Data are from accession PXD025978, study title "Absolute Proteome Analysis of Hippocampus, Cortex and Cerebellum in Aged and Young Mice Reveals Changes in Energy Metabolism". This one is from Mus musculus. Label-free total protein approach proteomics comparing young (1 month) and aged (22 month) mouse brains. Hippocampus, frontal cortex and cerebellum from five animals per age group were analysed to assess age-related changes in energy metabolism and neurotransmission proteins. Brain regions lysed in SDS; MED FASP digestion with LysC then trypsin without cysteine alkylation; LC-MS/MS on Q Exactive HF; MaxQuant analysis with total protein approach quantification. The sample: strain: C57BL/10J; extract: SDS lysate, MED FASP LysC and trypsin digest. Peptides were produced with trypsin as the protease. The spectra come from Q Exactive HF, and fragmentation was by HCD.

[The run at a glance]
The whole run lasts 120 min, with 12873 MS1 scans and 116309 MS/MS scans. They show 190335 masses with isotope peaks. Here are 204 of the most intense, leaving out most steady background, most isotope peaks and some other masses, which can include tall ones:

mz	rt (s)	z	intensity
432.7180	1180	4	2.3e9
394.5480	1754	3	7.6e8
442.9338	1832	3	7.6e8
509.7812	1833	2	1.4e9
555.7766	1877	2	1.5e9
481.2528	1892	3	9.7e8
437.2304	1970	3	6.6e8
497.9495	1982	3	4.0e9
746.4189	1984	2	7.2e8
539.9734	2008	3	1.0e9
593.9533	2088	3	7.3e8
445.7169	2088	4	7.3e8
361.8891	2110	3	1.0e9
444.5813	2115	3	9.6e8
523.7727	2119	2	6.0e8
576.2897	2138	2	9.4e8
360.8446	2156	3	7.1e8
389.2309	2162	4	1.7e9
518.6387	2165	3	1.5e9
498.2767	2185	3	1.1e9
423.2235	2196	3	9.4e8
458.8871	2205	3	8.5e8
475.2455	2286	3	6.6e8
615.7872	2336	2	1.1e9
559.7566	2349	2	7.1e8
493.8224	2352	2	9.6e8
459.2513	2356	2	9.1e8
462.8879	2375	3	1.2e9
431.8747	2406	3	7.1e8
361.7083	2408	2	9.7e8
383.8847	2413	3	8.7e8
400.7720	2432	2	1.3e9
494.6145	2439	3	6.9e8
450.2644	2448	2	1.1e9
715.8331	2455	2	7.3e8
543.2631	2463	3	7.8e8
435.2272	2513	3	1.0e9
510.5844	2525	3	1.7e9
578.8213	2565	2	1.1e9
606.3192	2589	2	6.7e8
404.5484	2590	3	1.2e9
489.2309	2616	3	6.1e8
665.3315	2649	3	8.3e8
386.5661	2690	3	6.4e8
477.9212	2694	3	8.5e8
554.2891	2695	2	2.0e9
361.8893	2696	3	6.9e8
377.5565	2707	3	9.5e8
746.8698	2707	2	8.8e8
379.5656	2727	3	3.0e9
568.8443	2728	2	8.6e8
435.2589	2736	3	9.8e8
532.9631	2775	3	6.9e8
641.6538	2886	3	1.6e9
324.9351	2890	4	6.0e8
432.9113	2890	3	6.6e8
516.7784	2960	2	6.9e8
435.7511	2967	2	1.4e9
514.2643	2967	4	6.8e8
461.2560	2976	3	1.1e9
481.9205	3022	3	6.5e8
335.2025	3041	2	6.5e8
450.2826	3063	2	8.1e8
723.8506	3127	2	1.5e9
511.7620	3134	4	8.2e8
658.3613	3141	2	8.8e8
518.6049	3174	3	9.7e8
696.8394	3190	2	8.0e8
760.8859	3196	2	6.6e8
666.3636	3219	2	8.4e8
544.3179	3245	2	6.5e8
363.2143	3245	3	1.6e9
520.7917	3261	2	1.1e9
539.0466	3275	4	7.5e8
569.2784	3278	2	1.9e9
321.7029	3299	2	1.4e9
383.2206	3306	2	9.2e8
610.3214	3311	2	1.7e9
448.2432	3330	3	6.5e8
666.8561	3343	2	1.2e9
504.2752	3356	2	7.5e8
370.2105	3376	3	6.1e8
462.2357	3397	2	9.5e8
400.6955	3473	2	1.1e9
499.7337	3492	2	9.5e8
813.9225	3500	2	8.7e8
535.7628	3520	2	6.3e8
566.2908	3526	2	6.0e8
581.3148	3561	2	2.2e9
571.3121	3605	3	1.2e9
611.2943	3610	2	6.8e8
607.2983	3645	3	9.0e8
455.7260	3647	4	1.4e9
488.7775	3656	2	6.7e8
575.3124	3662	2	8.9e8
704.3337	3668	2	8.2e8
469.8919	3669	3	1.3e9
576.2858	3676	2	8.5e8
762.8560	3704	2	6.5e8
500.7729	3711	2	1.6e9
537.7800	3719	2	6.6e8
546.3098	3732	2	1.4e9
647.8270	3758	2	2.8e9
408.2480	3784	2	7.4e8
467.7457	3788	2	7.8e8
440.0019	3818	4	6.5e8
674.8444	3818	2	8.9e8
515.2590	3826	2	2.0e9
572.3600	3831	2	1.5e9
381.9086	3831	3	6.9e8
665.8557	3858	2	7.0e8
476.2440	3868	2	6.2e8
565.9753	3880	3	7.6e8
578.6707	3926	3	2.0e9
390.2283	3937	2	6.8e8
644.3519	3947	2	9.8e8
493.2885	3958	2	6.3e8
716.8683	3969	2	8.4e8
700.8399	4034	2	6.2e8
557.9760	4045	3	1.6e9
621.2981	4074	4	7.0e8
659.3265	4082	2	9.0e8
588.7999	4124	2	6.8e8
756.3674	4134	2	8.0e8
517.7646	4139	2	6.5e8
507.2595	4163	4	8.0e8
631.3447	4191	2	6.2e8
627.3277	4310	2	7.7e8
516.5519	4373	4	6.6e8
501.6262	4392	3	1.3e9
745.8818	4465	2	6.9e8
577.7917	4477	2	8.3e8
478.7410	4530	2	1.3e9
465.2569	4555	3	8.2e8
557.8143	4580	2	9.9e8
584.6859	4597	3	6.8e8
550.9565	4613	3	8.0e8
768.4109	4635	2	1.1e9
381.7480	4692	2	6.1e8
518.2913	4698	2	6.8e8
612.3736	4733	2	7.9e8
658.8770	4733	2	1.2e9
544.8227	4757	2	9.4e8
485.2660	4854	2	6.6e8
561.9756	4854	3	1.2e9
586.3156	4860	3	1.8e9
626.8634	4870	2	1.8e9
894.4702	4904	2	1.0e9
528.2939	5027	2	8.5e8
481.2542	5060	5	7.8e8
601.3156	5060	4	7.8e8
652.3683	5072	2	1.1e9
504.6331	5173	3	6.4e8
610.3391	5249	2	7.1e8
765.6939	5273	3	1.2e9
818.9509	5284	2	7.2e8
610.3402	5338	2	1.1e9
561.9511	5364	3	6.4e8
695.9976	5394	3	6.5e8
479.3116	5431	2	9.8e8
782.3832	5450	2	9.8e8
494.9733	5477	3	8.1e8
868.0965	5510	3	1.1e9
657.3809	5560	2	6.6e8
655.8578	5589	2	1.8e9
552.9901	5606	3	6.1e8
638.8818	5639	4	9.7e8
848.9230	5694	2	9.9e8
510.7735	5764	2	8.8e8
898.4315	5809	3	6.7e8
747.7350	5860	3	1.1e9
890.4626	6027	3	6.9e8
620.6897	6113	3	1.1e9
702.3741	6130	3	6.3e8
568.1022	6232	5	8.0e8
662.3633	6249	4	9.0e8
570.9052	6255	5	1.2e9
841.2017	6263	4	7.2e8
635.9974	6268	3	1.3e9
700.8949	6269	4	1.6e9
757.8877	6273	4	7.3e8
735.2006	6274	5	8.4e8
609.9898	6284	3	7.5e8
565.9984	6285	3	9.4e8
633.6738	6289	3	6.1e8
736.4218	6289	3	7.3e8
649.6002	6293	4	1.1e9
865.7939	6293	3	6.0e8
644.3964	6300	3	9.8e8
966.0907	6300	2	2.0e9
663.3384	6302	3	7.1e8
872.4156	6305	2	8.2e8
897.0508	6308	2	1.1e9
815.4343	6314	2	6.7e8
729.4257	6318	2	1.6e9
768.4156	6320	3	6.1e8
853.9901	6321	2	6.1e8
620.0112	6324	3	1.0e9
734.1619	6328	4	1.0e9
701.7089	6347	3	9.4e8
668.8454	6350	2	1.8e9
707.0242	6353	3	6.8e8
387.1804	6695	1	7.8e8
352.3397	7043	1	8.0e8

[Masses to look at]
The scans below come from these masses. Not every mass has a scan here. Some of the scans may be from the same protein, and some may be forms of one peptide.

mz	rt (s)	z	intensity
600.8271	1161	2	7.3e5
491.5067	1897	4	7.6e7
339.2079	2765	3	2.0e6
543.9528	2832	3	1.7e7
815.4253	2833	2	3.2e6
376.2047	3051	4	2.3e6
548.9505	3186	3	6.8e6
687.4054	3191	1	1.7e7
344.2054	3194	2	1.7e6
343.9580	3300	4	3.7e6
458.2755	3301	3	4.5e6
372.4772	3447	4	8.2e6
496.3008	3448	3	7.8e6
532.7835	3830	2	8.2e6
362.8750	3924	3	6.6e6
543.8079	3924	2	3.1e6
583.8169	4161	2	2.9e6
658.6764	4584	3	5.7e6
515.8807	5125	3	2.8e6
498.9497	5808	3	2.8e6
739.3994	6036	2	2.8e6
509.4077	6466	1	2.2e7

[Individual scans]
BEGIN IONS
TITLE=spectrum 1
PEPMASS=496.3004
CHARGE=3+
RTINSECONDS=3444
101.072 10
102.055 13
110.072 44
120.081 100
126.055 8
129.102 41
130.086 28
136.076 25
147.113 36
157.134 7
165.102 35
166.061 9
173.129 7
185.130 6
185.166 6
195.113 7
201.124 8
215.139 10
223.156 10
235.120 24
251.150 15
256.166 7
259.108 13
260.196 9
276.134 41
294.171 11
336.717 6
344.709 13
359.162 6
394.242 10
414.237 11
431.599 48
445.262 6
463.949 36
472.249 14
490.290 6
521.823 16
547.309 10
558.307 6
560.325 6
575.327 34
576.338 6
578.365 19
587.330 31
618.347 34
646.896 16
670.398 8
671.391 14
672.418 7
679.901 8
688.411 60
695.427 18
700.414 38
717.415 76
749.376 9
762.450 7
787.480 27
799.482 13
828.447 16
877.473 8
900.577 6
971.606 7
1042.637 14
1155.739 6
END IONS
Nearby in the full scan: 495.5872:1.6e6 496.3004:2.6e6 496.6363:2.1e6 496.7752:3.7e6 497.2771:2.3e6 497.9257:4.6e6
Proposed sequence: PPHLAALVLARGGSK, very high, 99%
Peak annotations:
m/z 147.113: y1
m/z 575.327: y6
m/z 688.411: y7
m/z 344.709: y7²⁺
m/z 787.480: y8
m/z 394.242: y8²⁺
m/z 971.606: y10
m/z 1042.637: y11
m/z 521.823: y11²⁺
m/z 578.365: y12²⁺
m/z 646.896: y13²⁺
m/z 431.599: y13³⁺
m/z 695.427: y14²⁺
m/z 463.949: y14³⁺
m/z 195.113: b2
m/z 587.330: b6
m/z 294.171: b6²⁺
m/z 700.414: b7
m/z 799.482: b8
m/z 129.102: y1-H2O
m/z 130.086: y1-NH3
m/z 670.398: y7-H2O
m/z 671.391: y7-NH3
m/z 672.418: a7
m/z 157.134: int(LA-CO)
m/z 185.130: int(LA)
m/z 223.156: int(HL-CO)
m/z 235.120: int(PH)
m/z 251.150: int(HL)
m/z 256.166: int(LAA)
m/z 110.072: Imm-H

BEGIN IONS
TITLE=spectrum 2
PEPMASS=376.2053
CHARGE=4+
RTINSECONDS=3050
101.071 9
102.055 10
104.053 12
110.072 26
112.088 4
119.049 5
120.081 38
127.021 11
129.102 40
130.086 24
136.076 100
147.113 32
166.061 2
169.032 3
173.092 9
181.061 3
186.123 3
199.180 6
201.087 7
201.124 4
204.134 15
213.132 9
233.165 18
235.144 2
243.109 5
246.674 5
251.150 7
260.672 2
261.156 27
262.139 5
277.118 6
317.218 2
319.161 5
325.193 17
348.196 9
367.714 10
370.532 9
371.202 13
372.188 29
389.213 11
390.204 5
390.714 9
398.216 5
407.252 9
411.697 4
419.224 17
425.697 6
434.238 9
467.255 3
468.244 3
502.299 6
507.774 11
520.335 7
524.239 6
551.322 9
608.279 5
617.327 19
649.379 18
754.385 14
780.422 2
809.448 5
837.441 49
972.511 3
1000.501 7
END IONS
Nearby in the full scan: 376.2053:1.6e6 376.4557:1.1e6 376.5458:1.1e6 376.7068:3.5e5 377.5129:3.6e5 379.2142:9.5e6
Proposed sequence: RHLIEMGYLQGGK, very high, 99%
Peak annotations:
m/z 147.113: y1
m/z 204.134: y2
m/z 261.156: y3
m/z 389.213: y4
m/z 502.299: y5
m/z 407.252: b3
m/z 520.335: b4
m/z 260.672: b4²⁺
m/z 649.379: b5
m/z 325.193: b5²⁺
m/z 780.422: b6
m/z 390.714: b6²⁺
m/z 837.441: b7
m/z 419.224: b7²⁺
m/z 1000.501: b8
m/z 129.102: y1-H2O
m/z 130.086: y1-NH3
m/z 186.123: y2-H2O
m/z 371.202: y4-H2O
m/z 372.188: y4-NH3
m/z 809.448: a7
m/z 972.511: a8
m/z 243.109: int(QGG)
m/z 251.150: int(HL)
m/z 101.071: Imm-Q
m/z 102.055: Imm-E
m/z 104.053: Imm-M
m/z 110.072: Imm-H
m/z 112.088: Imm-R-NH3
m/z 136.076: Imm-Y

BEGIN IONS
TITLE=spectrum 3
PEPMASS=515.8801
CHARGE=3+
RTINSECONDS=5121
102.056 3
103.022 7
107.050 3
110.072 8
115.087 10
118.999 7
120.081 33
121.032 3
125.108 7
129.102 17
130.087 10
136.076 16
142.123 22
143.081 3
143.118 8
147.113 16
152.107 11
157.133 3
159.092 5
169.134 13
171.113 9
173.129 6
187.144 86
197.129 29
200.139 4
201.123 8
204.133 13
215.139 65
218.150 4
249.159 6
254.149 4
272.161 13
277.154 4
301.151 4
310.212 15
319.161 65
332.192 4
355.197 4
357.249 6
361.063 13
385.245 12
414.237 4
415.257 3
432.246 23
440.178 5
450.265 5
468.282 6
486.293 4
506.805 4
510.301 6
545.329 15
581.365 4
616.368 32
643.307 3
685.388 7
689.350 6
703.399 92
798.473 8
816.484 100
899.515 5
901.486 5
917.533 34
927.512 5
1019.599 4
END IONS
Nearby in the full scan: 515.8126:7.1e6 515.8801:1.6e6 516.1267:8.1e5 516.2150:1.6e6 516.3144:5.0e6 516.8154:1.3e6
Proposed sequence: no reliable match
A peptide near this m/z would explain some peaks: LTLSALLDGK (2+, m/z 515.81): y1 147.113, y2 204.133, b2 215.139, y3 319.161, b4 415.257, y4 432.246, b5 486.293, y5 545.329, y6 616.368, y7 703.399, y8 816.484, y9 917.533

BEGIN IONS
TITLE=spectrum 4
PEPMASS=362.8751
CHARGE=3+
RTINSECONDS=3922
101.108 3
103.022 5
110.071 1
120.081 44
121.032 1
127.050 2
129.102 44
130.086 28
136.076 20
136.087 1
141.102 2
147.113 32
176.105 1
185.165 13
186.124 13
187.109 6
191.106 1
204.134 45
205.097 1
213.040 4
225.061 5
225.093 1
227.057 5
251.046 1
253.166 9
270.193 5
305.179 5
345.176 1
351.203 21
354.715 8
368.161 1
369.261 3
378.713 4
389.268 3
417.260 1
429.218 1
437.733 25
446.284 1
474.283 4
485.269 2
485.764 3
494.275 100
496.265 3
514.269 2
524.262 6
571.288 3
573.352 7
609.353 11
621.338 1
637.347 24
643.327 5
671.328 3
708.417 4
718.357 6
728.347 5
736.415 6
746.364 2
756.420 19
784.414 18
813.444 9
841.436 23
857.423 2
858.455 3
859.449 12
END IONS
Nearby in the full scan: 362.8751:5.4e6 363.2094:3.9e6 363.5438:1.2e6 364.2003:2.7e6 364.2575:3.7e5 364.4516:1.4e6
Proposed sequence: VLRFGYFGK, very high, 99%
Peak annotations:
m/z 147.113: y1
m/z 204.134: y2
m/z 351.203: y3
m/z 176.105: y3²⁺
m/z 514.269: y4
m/z 571.288: y5
m/z 718.357: y6
m/z 437.733: y7²⁺
m/z 494.275: y8²⁺
m/z 369.261: b3
m/z 573.352: b5
m/z 736.415: b6
m/z 129.102: y1-H2O
m/z 130.086: y1-NH3
m/z 186.124: y2-H2O
m/z 187.109: y2-NH3
m/z 857.423: y7-NH3
m/z 429.218: y7-NH3²⁺
m/z 485.764: y8-NH3²⁺
m/z 185.165: a2
m/z 708.417: a6
m/z 205.097: int(FG)
m/z 270.193: int(LR)
m/z 368.161: int(FGY)
m/z 417.260: int(LRF)
m/z 474.283: int(LRFG)
m/z 524.262: int(RFGY)
m/z 101.108: Imm-K
m/z 120.081: Imm-F
m/z 136.076: Imm-Y

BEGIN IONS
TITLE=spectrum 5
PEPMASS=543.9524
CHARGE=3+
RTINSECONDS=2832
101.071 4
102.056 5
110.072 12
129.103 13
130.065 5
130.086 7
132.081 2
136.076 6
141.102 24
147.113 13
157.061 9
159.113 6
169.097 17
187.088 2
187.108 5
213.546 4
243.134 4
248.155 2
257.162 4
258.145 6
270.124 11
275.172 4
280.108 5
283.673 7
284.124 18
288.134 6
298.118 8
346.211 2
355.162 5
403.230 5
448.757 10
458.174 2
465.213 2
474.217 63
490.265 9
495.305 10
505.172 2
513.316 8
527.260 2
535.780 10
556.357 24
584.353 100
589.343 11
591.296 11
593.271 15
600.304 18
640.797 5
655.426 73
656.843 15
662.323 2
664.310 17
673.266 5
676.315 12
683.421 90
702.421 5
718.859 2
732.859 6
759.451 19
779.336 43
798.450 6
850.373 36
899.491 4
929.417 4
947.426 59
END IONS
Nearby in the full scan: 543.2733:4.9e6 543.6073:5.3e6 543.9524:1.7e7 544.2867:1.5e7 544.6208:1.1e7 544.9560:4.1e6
Proposed sequence: RVGLSAVPADACSGAQK, very high, 99%
Peak annotations:
m/z 147.113: y1
m/z 275.172: y2
m/z 346.211: y3
m/z 403.230: y4
m/z 490.265: y5
m/z 593.271: y6
m/z 664.310: y7
m/z 779.336: y8
m/z 850.373: y9
m/z 947.426: y10
m/z 474.217: y10²⁺
m/z 513.316: b5
m/z 257.162: b5²⁺
m/z 584.353: b6
m/z 683.421: b7
m/z 129.103: y1-H2O
m/z 130.086: y1-NH3
m/z 258.145: y2-NH3
m/z 288.134: y6-H2O²⁺
m/z 929.417: y10-H2O
m/z 465.213: y10-H2O²⁺
m/z 495.305: b5-H2O
m/z 248.155: b5-H2O²⁺
m/z 283.673: b6-H2O²⁺
m/z 556.357: a6
m/z 655.426: a7
m/z 141.102: int(PA-CO)
m/z 169.097: int(PA)
m/z 284.124: int(PAD)
m/z 355.162: int(PADA)
m/z 458.174: int(PADAC)
m/z 101.071: Imm-Q

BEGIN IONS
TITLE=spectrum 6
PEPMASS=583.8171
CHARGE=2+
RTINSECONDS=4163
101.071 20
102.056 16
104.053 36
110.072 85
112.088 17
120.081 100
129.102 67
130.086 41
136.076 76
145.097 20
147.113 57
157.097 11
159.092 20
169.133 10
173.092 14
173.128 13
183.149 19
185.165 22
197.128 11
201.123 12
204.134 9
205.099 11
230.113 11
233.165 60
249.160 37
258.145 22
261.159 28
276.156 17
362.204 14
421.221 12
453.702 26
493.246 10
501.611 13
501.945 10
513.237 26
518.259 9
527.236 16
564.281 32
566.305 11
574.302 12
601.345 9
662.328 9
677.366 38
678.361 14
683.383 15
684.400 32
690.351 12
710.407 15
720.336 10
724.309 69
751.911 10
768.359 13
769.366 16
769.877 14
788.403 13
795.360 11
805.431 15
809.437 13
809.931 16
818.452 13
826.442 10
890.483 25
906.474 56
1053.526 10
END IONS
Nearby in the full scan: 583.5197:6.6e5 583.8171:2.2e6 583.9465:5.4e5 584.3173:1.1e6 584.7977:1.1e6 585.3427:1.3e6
Proposed sequence: LFTQLAMSGAK, very high, 99%
Peak annotations:
m/z 147.113: y1
m/z 493.246: y5
m/z 564.281: y6
m/z 677.366: y7
m/z 906.474: y9
m/z 1053.526: y10
m/z 261.159: b2
m/z 362.204: b3
m/z 805.431: b7
m/z 129.102: y1-H2O
m/z 130.086: y1-NH3
m/z 201.123: y2-NH3
m/z 258.145: y3-NH3
m/z 518.259: y10-H2O²⁺
m/z 788.403: b7-NH3
m/z 233.165: a2
m/z 101.071: Imm-Q
m/z 104.053: Imm-M
m/z 120.081: Imm-F

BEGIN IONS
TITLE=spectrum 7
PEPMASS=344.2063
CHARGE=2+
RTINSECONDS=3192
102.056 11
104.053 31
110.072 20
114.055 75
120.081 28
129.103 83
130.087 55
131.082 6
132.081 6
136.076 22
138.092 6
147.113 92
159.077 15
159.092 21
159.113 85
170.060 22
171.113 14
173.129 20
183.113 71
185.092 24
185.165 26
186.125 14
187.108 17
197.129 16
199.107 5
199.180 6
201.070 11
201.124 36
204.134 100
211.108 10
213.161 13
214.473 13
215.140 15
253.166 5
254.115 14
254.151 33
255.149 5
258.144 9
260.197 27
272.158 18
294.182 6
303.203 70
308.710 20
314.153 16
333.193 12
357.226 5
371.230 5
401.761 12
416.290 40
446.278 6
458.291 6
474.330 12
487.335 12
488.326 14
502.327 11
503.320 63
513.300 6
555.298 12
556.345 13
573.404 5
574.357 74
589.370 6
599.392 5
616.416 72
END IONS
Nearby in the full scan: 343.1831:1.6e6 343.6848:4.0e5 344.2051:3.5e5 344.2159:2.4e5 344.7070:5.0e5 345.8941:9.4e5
Proposed sequence: (+42.01)-AASLVGK, very high, 99%
Peak annotations:
m/z 147.113: y1
m/z 204.134: y2
m/z 303.203: y3
m/z 416.290: y4
m/z 503.320: y5
m/z 574.357: y6
m/z 114.055: b1
m/z 185.092: b2
m/z 129.103: y1-H2O
m/z 130.087: y1-NH3
m/z 186.125: y2-H2O
m/z 187.108: y2-NH3
m/z 556.345: y6-H2O
m/z 254.115: b3-H2O
m/z 254.151: int(ASL-H2O)
m/z 272.158: int(ASL)
m/z 371.230: int(ASLV)

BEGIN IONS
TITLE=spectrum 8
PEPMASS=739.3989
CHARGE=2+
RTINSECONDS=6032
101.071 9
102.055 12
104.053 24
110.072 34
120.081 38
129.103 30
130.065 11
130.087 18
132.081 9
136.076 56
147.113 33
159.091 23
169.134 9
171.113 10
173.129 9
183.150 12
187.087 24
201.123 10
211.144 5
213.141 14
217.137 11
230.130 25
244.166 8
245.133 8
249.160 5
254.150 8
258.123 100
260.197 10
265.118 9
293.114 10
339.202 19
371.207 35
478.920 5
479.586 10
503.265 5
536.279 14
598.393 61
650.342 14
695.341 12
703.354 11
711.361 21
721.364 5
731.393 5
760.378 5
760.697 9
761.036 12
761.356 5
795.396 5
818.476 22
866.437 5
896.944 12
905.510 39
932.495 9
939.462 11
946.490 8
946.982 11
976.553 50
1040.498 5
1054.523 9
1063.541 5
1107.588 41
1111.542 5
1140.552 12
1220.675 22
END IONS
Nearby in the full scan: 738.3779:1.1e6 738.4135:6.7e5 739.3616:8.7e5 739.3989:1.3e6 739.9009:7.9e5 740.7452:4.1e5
Proposed sequence: AWLMASGYPLQLK, very high, 99%
Peak annotations:
m/z 147.113: y1
m/z 260.197: y2
m/z 598.393: y5
m/z 818.476: y7
m/z 905.510: y8
m/z 976.553: y9
m/z 1107.588: y10
m/z 1220.675: y11
m/z 258.123: b2
m/z 371.207: b3
m/z 129.103: y1-H2O
m/z 130.087: y1-NH3
m/z 230.130: a2
m/z 183.150: int(PL-CO)
m/z 211.144: int(PL)
m/z 217.137: int(LM-CO)
m/z 245.133: int(LM)
m/z 339.202: int(PLQ)
m/z 101.071: Imm-Q
m/z 104.053: Imm-M
m/z 136.076: Imm-Y
m/z 159.091: Imm-W

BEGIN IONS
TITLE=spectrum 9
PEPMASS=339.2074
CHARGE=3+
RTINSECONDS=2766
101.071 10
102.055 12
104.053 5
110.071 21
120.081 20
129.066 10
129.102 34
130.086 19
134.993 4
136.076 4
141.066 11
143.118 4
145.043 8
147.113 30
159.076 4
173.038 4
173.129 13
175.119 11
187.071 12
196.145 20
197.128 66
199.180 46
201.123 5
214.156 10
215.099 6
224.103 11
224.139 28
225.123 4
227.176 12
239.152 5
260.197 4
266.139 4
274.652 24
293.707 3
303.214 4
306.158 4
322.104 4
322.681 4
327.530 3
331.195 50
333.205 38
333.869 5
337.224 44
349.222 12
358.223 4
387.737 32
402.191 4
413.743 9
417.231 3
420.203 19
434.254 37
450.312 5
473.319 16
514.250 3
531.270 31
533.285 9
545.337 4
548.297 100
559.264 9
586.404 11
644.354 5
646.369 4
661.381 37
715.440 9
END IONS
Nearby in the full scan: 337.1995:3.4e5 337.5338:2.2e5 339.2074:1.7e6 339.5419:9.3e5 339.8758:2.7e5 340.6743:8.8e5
Proposed sequence: QLLLNMRK, very high, 99%
Peak annotations:
m/z 147.113: y1
m/z 303.214: y2
m/z 434.254: y3
m/z 548.297: y4
m/z 274.652: y4²⁺
m/z 661.381: y5
m/z 331.195: y5²⁺
m/z 387.737: y6²⁺
m/z 129.102: y1-H2O
m/z 130.086: y1-NH3
m/z 417.231: y3-NH3
m/z 531.270: y4-NH3
m/z 266.139: y4-NH3²⁺
m/z 644.354: y5-NH3
m/z 322.681: y5-NH3²⁺
m/z 224.139: b2-H2O
m/z 225.123: b2-NH3
m/z 337.224: b3-H2O
m/z 450.312: b4-H2O
m/z 101.071: a1
m/z 214.156: a2
m/z 333.205: p-H2O³⁺
m/z 199.180: int(LL-CO)
m/z 227.176: int(LL)
m/z 402.191: int(NMR)
m/z 104.053: Imm-M

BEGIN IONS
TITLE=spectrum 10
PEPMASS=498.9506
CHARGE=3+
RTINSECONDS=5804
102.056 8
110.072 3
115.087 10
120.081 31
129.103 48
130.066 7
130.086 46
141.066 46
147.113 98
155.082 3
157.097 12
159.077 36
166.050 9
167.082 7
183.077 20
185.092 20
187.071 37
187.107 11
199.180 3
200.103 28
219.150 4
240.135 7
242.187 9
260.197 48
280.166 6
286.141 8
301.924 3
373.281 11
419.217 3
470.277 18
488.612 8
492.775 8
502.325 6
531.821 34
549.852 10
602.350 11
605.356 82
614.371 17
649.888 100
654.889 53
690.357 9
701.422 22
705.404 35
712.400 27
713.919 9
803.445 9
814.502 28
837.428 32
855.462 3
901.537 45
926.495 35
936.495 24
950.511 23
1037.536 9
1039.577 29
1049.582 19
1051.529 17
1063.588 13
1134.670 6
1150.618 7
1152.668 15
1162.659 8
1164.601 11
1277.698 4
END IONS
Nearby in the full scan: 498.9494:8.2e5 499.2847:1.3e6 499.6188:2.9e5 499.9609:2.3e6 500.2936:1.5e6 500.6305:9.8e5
Proposed sequence: ADVFSRFGIEIIK, very high, 99%
Peak annotations:
m/z 147.113: y1
m/z 260.197: y2
m/z 373.281: y3
m/z 502.325: y4
m/z 531.821: y9²⁺
m/z 605.356: y10²⁺
m/z 654.889: y11²⁺
m/z 712.400: y12²⁺
m/z 187.071: b2
m/z 286.141: b3
m/z 129.103: y1-H2O
m/z 130.086: y1-NH3
m/z 242.187: y2-H2O
m/z 159.077: a2
m/z 102.056: Imm-E
m/z 120.081: Imm-F

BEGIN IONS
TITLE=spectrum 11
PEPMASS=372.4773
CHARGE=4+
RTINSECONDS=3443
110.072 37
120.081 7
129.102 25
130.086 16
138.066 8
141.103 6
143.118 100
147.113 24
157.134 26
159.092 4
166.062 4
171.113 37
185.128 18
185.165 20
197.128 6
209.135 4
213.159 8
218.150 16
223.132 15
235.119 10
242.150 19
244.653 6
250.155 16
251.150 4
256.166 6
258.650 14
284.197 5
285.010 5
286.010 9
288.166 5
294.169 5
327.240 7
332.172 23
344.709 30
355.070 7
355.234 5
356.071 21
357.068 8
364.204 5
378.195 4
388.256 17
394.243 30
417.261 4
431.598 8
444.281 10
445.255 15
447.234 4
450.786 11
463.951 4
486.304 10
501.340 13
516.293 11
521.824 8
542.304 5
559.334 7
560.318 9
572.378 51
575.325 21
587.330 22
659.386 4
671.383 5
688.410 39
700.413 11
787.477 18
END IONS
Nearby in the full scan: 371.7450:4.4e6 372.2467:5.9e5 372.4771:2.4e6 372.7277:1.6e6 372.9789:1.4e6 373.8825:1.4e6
The same neutral mass as scan 1, at another charge and at about the same time. The peaks in common include that scan's y6, y7, y7²⁺, y8, y8²⁺, y11²⁺, y13³⁺ and y14³⁺.
Proposed sequence: PPHLAALVLARGGSK, very high, 99%
Peak annotations:
m/z 147.113: y1
m/z 575.325: y6
m/z 288.166: y6²⁺
m/z 688.410: y7
m/z 344.709: y7²⁺
m/z 787.477: y8
m/z 394.243: y8²⁺
m/z 450.786: y9²⁺
m/z 486.304: y10²⁺
m/z 521.824: y11²⁺
m/z 431.598: y13³⁺
m/z 463.951: y14³⁺
m/z 332.172: b3
m/z 445.255: b4
m/z 223.132: b4²⁺
m/z 516.293: b5
m/z 258.650: b5²⁺
m/z 587.330: b6
m/z 294.169: b6²⁺
m/z 700.413: b7
m/z 129.102: y1-H2O
m/z 130.086: y1-NH3
m/z 671.383: y7-NH3
m/z 417.261: a4
m/z 559.334: a6
m/z 157.134: int(LA-CO)
m/z 185.128: int(LA)
m/z 185.165: int(LV-CO)
m/z 213.159: int(LV)
m/z 235.119: int(PH)
m/z 251.150: int(HL)
m/z 256.166: int(LAA)
m/z 284.197: int(ALV)
m/z 355.234: int(AALV)
m/z 110.072: Imm-H

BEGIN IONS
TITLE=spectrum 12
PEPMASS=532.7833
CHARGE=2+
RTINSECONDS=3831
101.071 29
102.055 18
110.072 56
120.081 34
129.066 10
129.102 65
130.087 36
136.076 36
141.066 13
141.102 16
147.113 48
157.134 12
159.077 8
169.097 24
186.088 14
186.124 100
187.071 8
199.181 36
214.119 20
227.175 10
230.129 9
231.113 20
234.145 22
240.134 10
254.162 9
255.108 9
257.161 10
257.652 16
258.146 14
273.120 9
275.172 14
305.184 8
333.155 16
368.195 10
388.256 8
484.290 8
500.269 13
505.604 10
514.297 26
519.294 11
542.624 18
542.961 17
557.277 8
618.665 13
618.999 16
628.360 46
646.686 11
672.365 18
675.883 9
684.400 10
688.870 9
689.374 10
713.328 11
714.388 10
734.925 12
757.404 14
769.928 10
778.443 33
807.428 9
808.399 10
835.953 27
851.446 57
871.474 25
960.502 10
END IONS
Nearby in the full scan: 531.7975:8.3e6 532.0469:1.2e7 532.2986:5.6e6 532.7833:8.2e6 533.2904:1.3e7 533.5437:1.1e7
Proposed sequence: NVGFQMLQK, very high, 99%
Peak annotations:
m/z 147.113: y1
m/z 275.172: y2
m/z 388.256: y3
m/z 519.294: y4
m/z 851.446: y7
m/z 214.119: b2
m/z 129.102: y1-H2O
m/z 130.087: y1-NH3
m/z 257.161: y2-H2O
m/z 258.146: y2-NH3
m/z 186.124: a2
m/z 333.155: int(GFQ)
m/z 101.071: Imm-Q
m/z 120.081: Imm-F

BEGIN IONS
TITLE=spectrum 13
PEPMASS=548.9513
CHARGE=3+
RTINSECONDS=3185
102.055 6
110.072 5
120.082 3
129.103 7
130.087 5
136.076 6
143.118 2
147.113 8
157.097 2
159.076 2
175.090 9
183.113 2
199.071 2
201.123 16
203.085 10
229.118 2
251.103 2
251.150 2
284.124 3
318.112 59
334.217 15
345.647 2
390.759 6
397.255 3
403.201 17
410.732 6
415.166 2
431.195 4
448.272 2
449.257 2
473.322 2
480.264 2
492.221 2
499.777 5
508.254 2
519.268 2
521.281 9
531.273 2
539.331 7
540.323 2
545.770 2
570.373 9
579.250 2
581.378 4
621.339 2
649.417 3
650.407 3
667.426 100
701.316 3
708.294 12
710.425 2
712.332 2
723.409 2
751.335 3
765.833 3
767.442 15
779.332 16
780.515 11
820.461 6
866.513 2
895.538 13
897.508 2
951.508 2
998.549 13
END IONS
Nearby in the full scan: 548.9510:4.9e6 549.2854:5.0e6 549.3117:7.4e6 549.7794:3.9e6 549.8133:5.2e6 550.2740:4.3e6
Proposed sequence: RYGDSEAVGEALHLK, very high, 99%
Peak annotations:
m/z 147.113: y1
m/z 397.255: y3
m/z 581.378: y5
m/z 710.425: y6
m/z 767.442: y7
m/z 866.513: y8
m/z 492.221: b4
m/z 579.250: b5
m/z 708.294: b6
m/z 779.332: b7
m/z 129.103: y1-H2O
m/z 130.087: y1-NH3
m/z 345.647: b6-H2O²⁺
m/z 431.195: b8-NH3²⁺
m/z 751.335: a7
m/z 102.055: Imm-E
m/z 110.072: Imm-H
m/z 136.076: Imm-Y

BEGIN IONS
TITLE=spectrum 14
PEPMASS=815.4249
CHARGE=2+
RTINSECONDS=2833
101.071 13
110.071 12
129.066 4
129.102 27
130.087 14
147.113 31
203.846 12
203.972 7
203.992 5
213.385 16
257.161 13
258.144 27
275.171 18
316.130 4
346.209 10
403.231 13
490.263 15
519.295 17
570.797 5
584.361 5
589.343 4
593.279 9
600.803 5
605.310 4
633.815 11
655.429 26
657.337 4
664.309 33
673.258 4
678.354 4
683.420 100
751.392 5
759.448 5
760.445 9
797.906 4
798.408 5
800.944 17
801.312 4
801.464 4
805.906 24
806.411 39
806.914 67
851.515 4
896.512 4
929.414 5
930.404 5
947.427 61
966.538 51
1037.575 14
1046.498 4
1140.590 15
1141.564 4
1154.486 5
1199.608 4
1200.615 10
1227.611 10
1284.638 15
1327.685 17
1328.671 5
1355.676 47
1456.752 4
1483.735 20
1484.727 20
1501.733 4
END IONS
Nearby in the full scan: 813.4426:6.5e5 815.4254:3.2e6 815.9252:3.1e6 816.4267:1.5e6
The same neutral mass as scan 5, at another charge and at about the same time. The peaks in common include that scan's b7, y1, y2, y3, y4, y5, y7 and y10.
Proposed sequence: RVGLSAVPADACSGAQK, very high, 99%
Peak annotations:
m/z 147.113: y1
m/z 275.171: y2
m/z 346.209: y3
m/z 403.231: y4
m/z 490.263: y5
m/z 664.309: y7
m/z 947.427: y10
m/z 1046.498: y11
m/z 683.420: b7
m/z 851.515: b9
m/z 966.538: b10
m/z 1037.575: b11
m/z 519.295: b11²⁺
m/z 1140.590: b12
m/z 570.797: b12²⁺
m/z 1227.611: b13
m/z 1284.638: b14
m/z 1355.676: b15
m/z 1483.735: b16
m/z 129.102: y1-H2O
m/z 130.087: y1-NH3
m/z 257.161: y2-H2O
m/z 258.144: y2-NH3
m/z 929.414: y10-H2O
m/z 930.404: y10-NH3
m/z 605.310: b13-H2O²⁺
m/z 633.815: b14-H2O²⁺
m/z 655.429: a7
m/z 1327.685: a15
m/z 806.411: p-H2O²⁺
m/z 806.914: p-NH3²⁺
m/z 129.066: int(GA)
m/z 101.071: Imm-Q
m/z 1484.727: b16 13C

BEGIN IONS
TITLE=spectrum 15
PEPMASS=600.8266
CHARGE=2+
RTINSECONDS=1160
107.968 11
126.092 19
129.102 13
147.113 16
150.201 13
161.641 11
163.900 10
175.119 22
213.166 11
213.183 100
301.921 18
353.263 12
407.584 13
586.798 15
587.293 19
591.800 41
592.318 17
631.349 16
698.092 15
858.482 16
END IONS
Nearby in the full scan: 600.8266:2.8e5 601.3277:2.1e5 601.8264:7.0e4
Proposed sequence: unidentified

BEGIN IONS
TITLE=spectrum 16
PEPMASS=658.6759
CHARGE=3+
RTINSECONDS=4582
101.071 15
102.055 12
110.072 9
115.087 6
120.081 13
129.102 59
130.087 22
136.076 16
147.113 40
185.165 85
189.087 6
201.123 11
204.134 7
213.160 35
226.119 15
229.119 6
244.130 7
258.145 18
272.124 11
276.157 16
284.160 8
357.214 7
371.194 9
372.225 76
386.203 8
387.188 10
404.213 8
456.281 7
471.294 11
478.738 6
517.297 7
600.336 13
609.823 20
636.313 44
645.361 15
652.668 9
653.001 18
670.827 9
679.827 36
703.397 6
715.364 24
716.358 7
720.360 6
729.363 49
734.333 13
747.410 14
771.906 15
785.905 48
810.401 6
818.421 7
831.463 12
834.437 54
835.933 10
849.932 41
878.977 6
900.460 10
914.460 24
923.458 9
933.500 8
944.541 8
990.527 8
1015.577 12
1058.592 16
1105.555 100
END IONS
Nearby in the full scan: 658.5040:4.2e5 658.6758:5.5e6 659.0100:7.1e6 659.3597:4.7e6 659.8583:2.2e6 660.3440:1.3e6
Proposed sequence: (+42.01)-AARRMAQESLDSVLQEK, very high, 99%
Peak annotations:
m/z 147.113: y1
m/z 276.157: y2
m/z 404.213: y3
m/z 517.297: y4
m/z 703.397: y6
m/z 818.421: y7
m/z 478.738: b8²⁺
m/z 636.313: b11²⁺
m/z 679.827: b12²⁺
m/z 729.363: b13²⁺
m/z 785.905: b14²⁺
m/z 849.932: b15²⁺
m/z 914.460: b16²⁺
m/z 129.102: y1-H2O
m/z 130.087: y1-NH3
m/z 258.145: y2-H2O
m/z 386.203: y3-H2O
m/z 387.188: y3-NH3
m/z 810.401: b7-NH3
m/z 670.827: b12-H2O²⁺
m/z 720.360: b13-H2O²⁺
m/z 652.668: p-H2O³⁺
m/z 653.001: p-NH3³⁺
m/z 371.194: int(LQE)
m/z 101.071: Imm-Q
m/z 102.055: Imm-E

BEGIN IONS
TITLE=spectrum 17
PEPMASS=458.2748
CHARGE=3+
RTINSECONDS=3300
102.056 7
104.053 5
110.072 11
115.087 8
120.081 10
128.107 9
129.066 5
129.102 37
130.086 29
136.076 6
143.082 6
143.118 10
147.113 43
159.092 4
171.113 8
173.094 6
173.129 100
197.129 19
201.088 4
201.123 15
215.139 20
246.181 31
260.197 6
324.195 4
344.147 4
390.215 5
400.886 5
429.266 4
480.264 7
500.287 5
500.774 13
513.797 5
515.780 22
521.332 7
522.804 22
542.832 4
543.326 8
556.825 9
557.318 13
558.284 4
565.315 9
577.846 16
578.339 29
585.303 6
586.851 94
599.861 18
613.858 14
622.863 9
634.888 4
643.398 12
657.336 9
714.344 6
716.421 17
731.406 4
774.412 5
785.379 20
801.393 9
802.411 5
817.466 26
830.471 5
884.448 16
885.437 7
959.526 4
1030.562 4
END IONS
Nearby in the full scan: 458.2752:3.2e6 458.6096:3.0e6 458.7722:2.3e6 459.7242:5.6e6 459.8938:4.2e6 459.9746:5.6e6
Proposed sequence: SIMRLQDRLLK, very high, 99%
Peak annotations:
m/z 147.113: y1
m/z 260.197: y2
m/z 521.332: y8²⁺
m/z 586.851: y9²⁺
m/z 643.398: y10²⁺
m/z 429.266: y10³⁺
m/z 201.123: b2
m/z 500.774: b8²⁺
m/z 557.318: b9²⁺
m/z 613.858: b10²⁺
m/z 129.102: y1-H2O
m/z 130.086: y1-NH3
m/z 577.846: y9-H2O²⁺
m/z 578.339: y9-NH3²⁺
m/z 634.888: y10-NH3²⁺
m/z 173.129: a2
m/z 104.053: Imm-M

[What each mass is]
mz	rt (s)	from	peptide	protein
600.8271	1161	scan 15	unknown	-
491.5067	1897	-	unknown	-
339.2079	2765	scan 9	QLLLNMRK	Ptpn2
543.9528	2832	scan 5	RVGLSAVPADACSGAQK	Cmas
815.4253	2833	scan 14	RVGLSAVPADACSGAQK	Cmas
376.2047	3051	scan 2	RHLIEMGYLQGGK	Cmas
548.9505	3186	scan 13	RYGDSEAVGEALHLK	Sugp2
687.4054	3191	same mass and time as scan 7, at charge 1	(+42.01)-AASLVGK	Itpa
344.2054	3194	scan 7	(+42.01)-AASLVGK	Itpa
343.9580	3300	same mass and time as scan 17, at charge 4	SIMRLQDRLLK	Sugp2
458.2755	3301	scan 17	SIMRLQDRLLK	Sugp2
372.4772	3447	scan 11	PPHLAALVLARGGSK	Cmas
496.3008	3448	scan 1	PPHLAALVLARGGSK	Cmas
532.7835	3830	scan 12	NVGFQMLQK	Sugp2
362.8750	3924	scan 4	VLRFGYFGK	Cmas
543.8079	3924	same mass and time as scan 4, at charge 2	VLRFGYFGK	Cmas
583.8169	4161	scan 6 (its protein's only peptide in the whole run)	LFTQLAMSGAK	R3hdm2 (rests on one peptide)
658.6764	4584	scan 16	(+42.01)-AARRMAQESLDSVLQEK	Sugp2
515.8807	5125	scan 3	unknown	-
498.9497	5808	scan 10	ADVFSRFGIEIIK	Sugp2
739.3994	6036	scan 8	AWLMASGYPLQLK	Sugp2
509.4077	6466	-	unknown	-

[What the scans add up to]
- Scans 1, 2, 4, 5, 11 and 14: 4 peptides of N-acylneuraminate cytidylyltransferase (Cmas, Q99KK2). These scans cover residues 40-54, 220-232, 259-267 and 381-397 of its 432 residues.
- Scans 8, 10, 12, 13, 16 and 17: 6 peptides of SURP and G-patch domain-containing protein 2 (Sugp2, Q8CH09). These scans cover residues 2-18, 21-35, 312-324, 418-428, 523-535 and 998-1006 of its 1067 residues.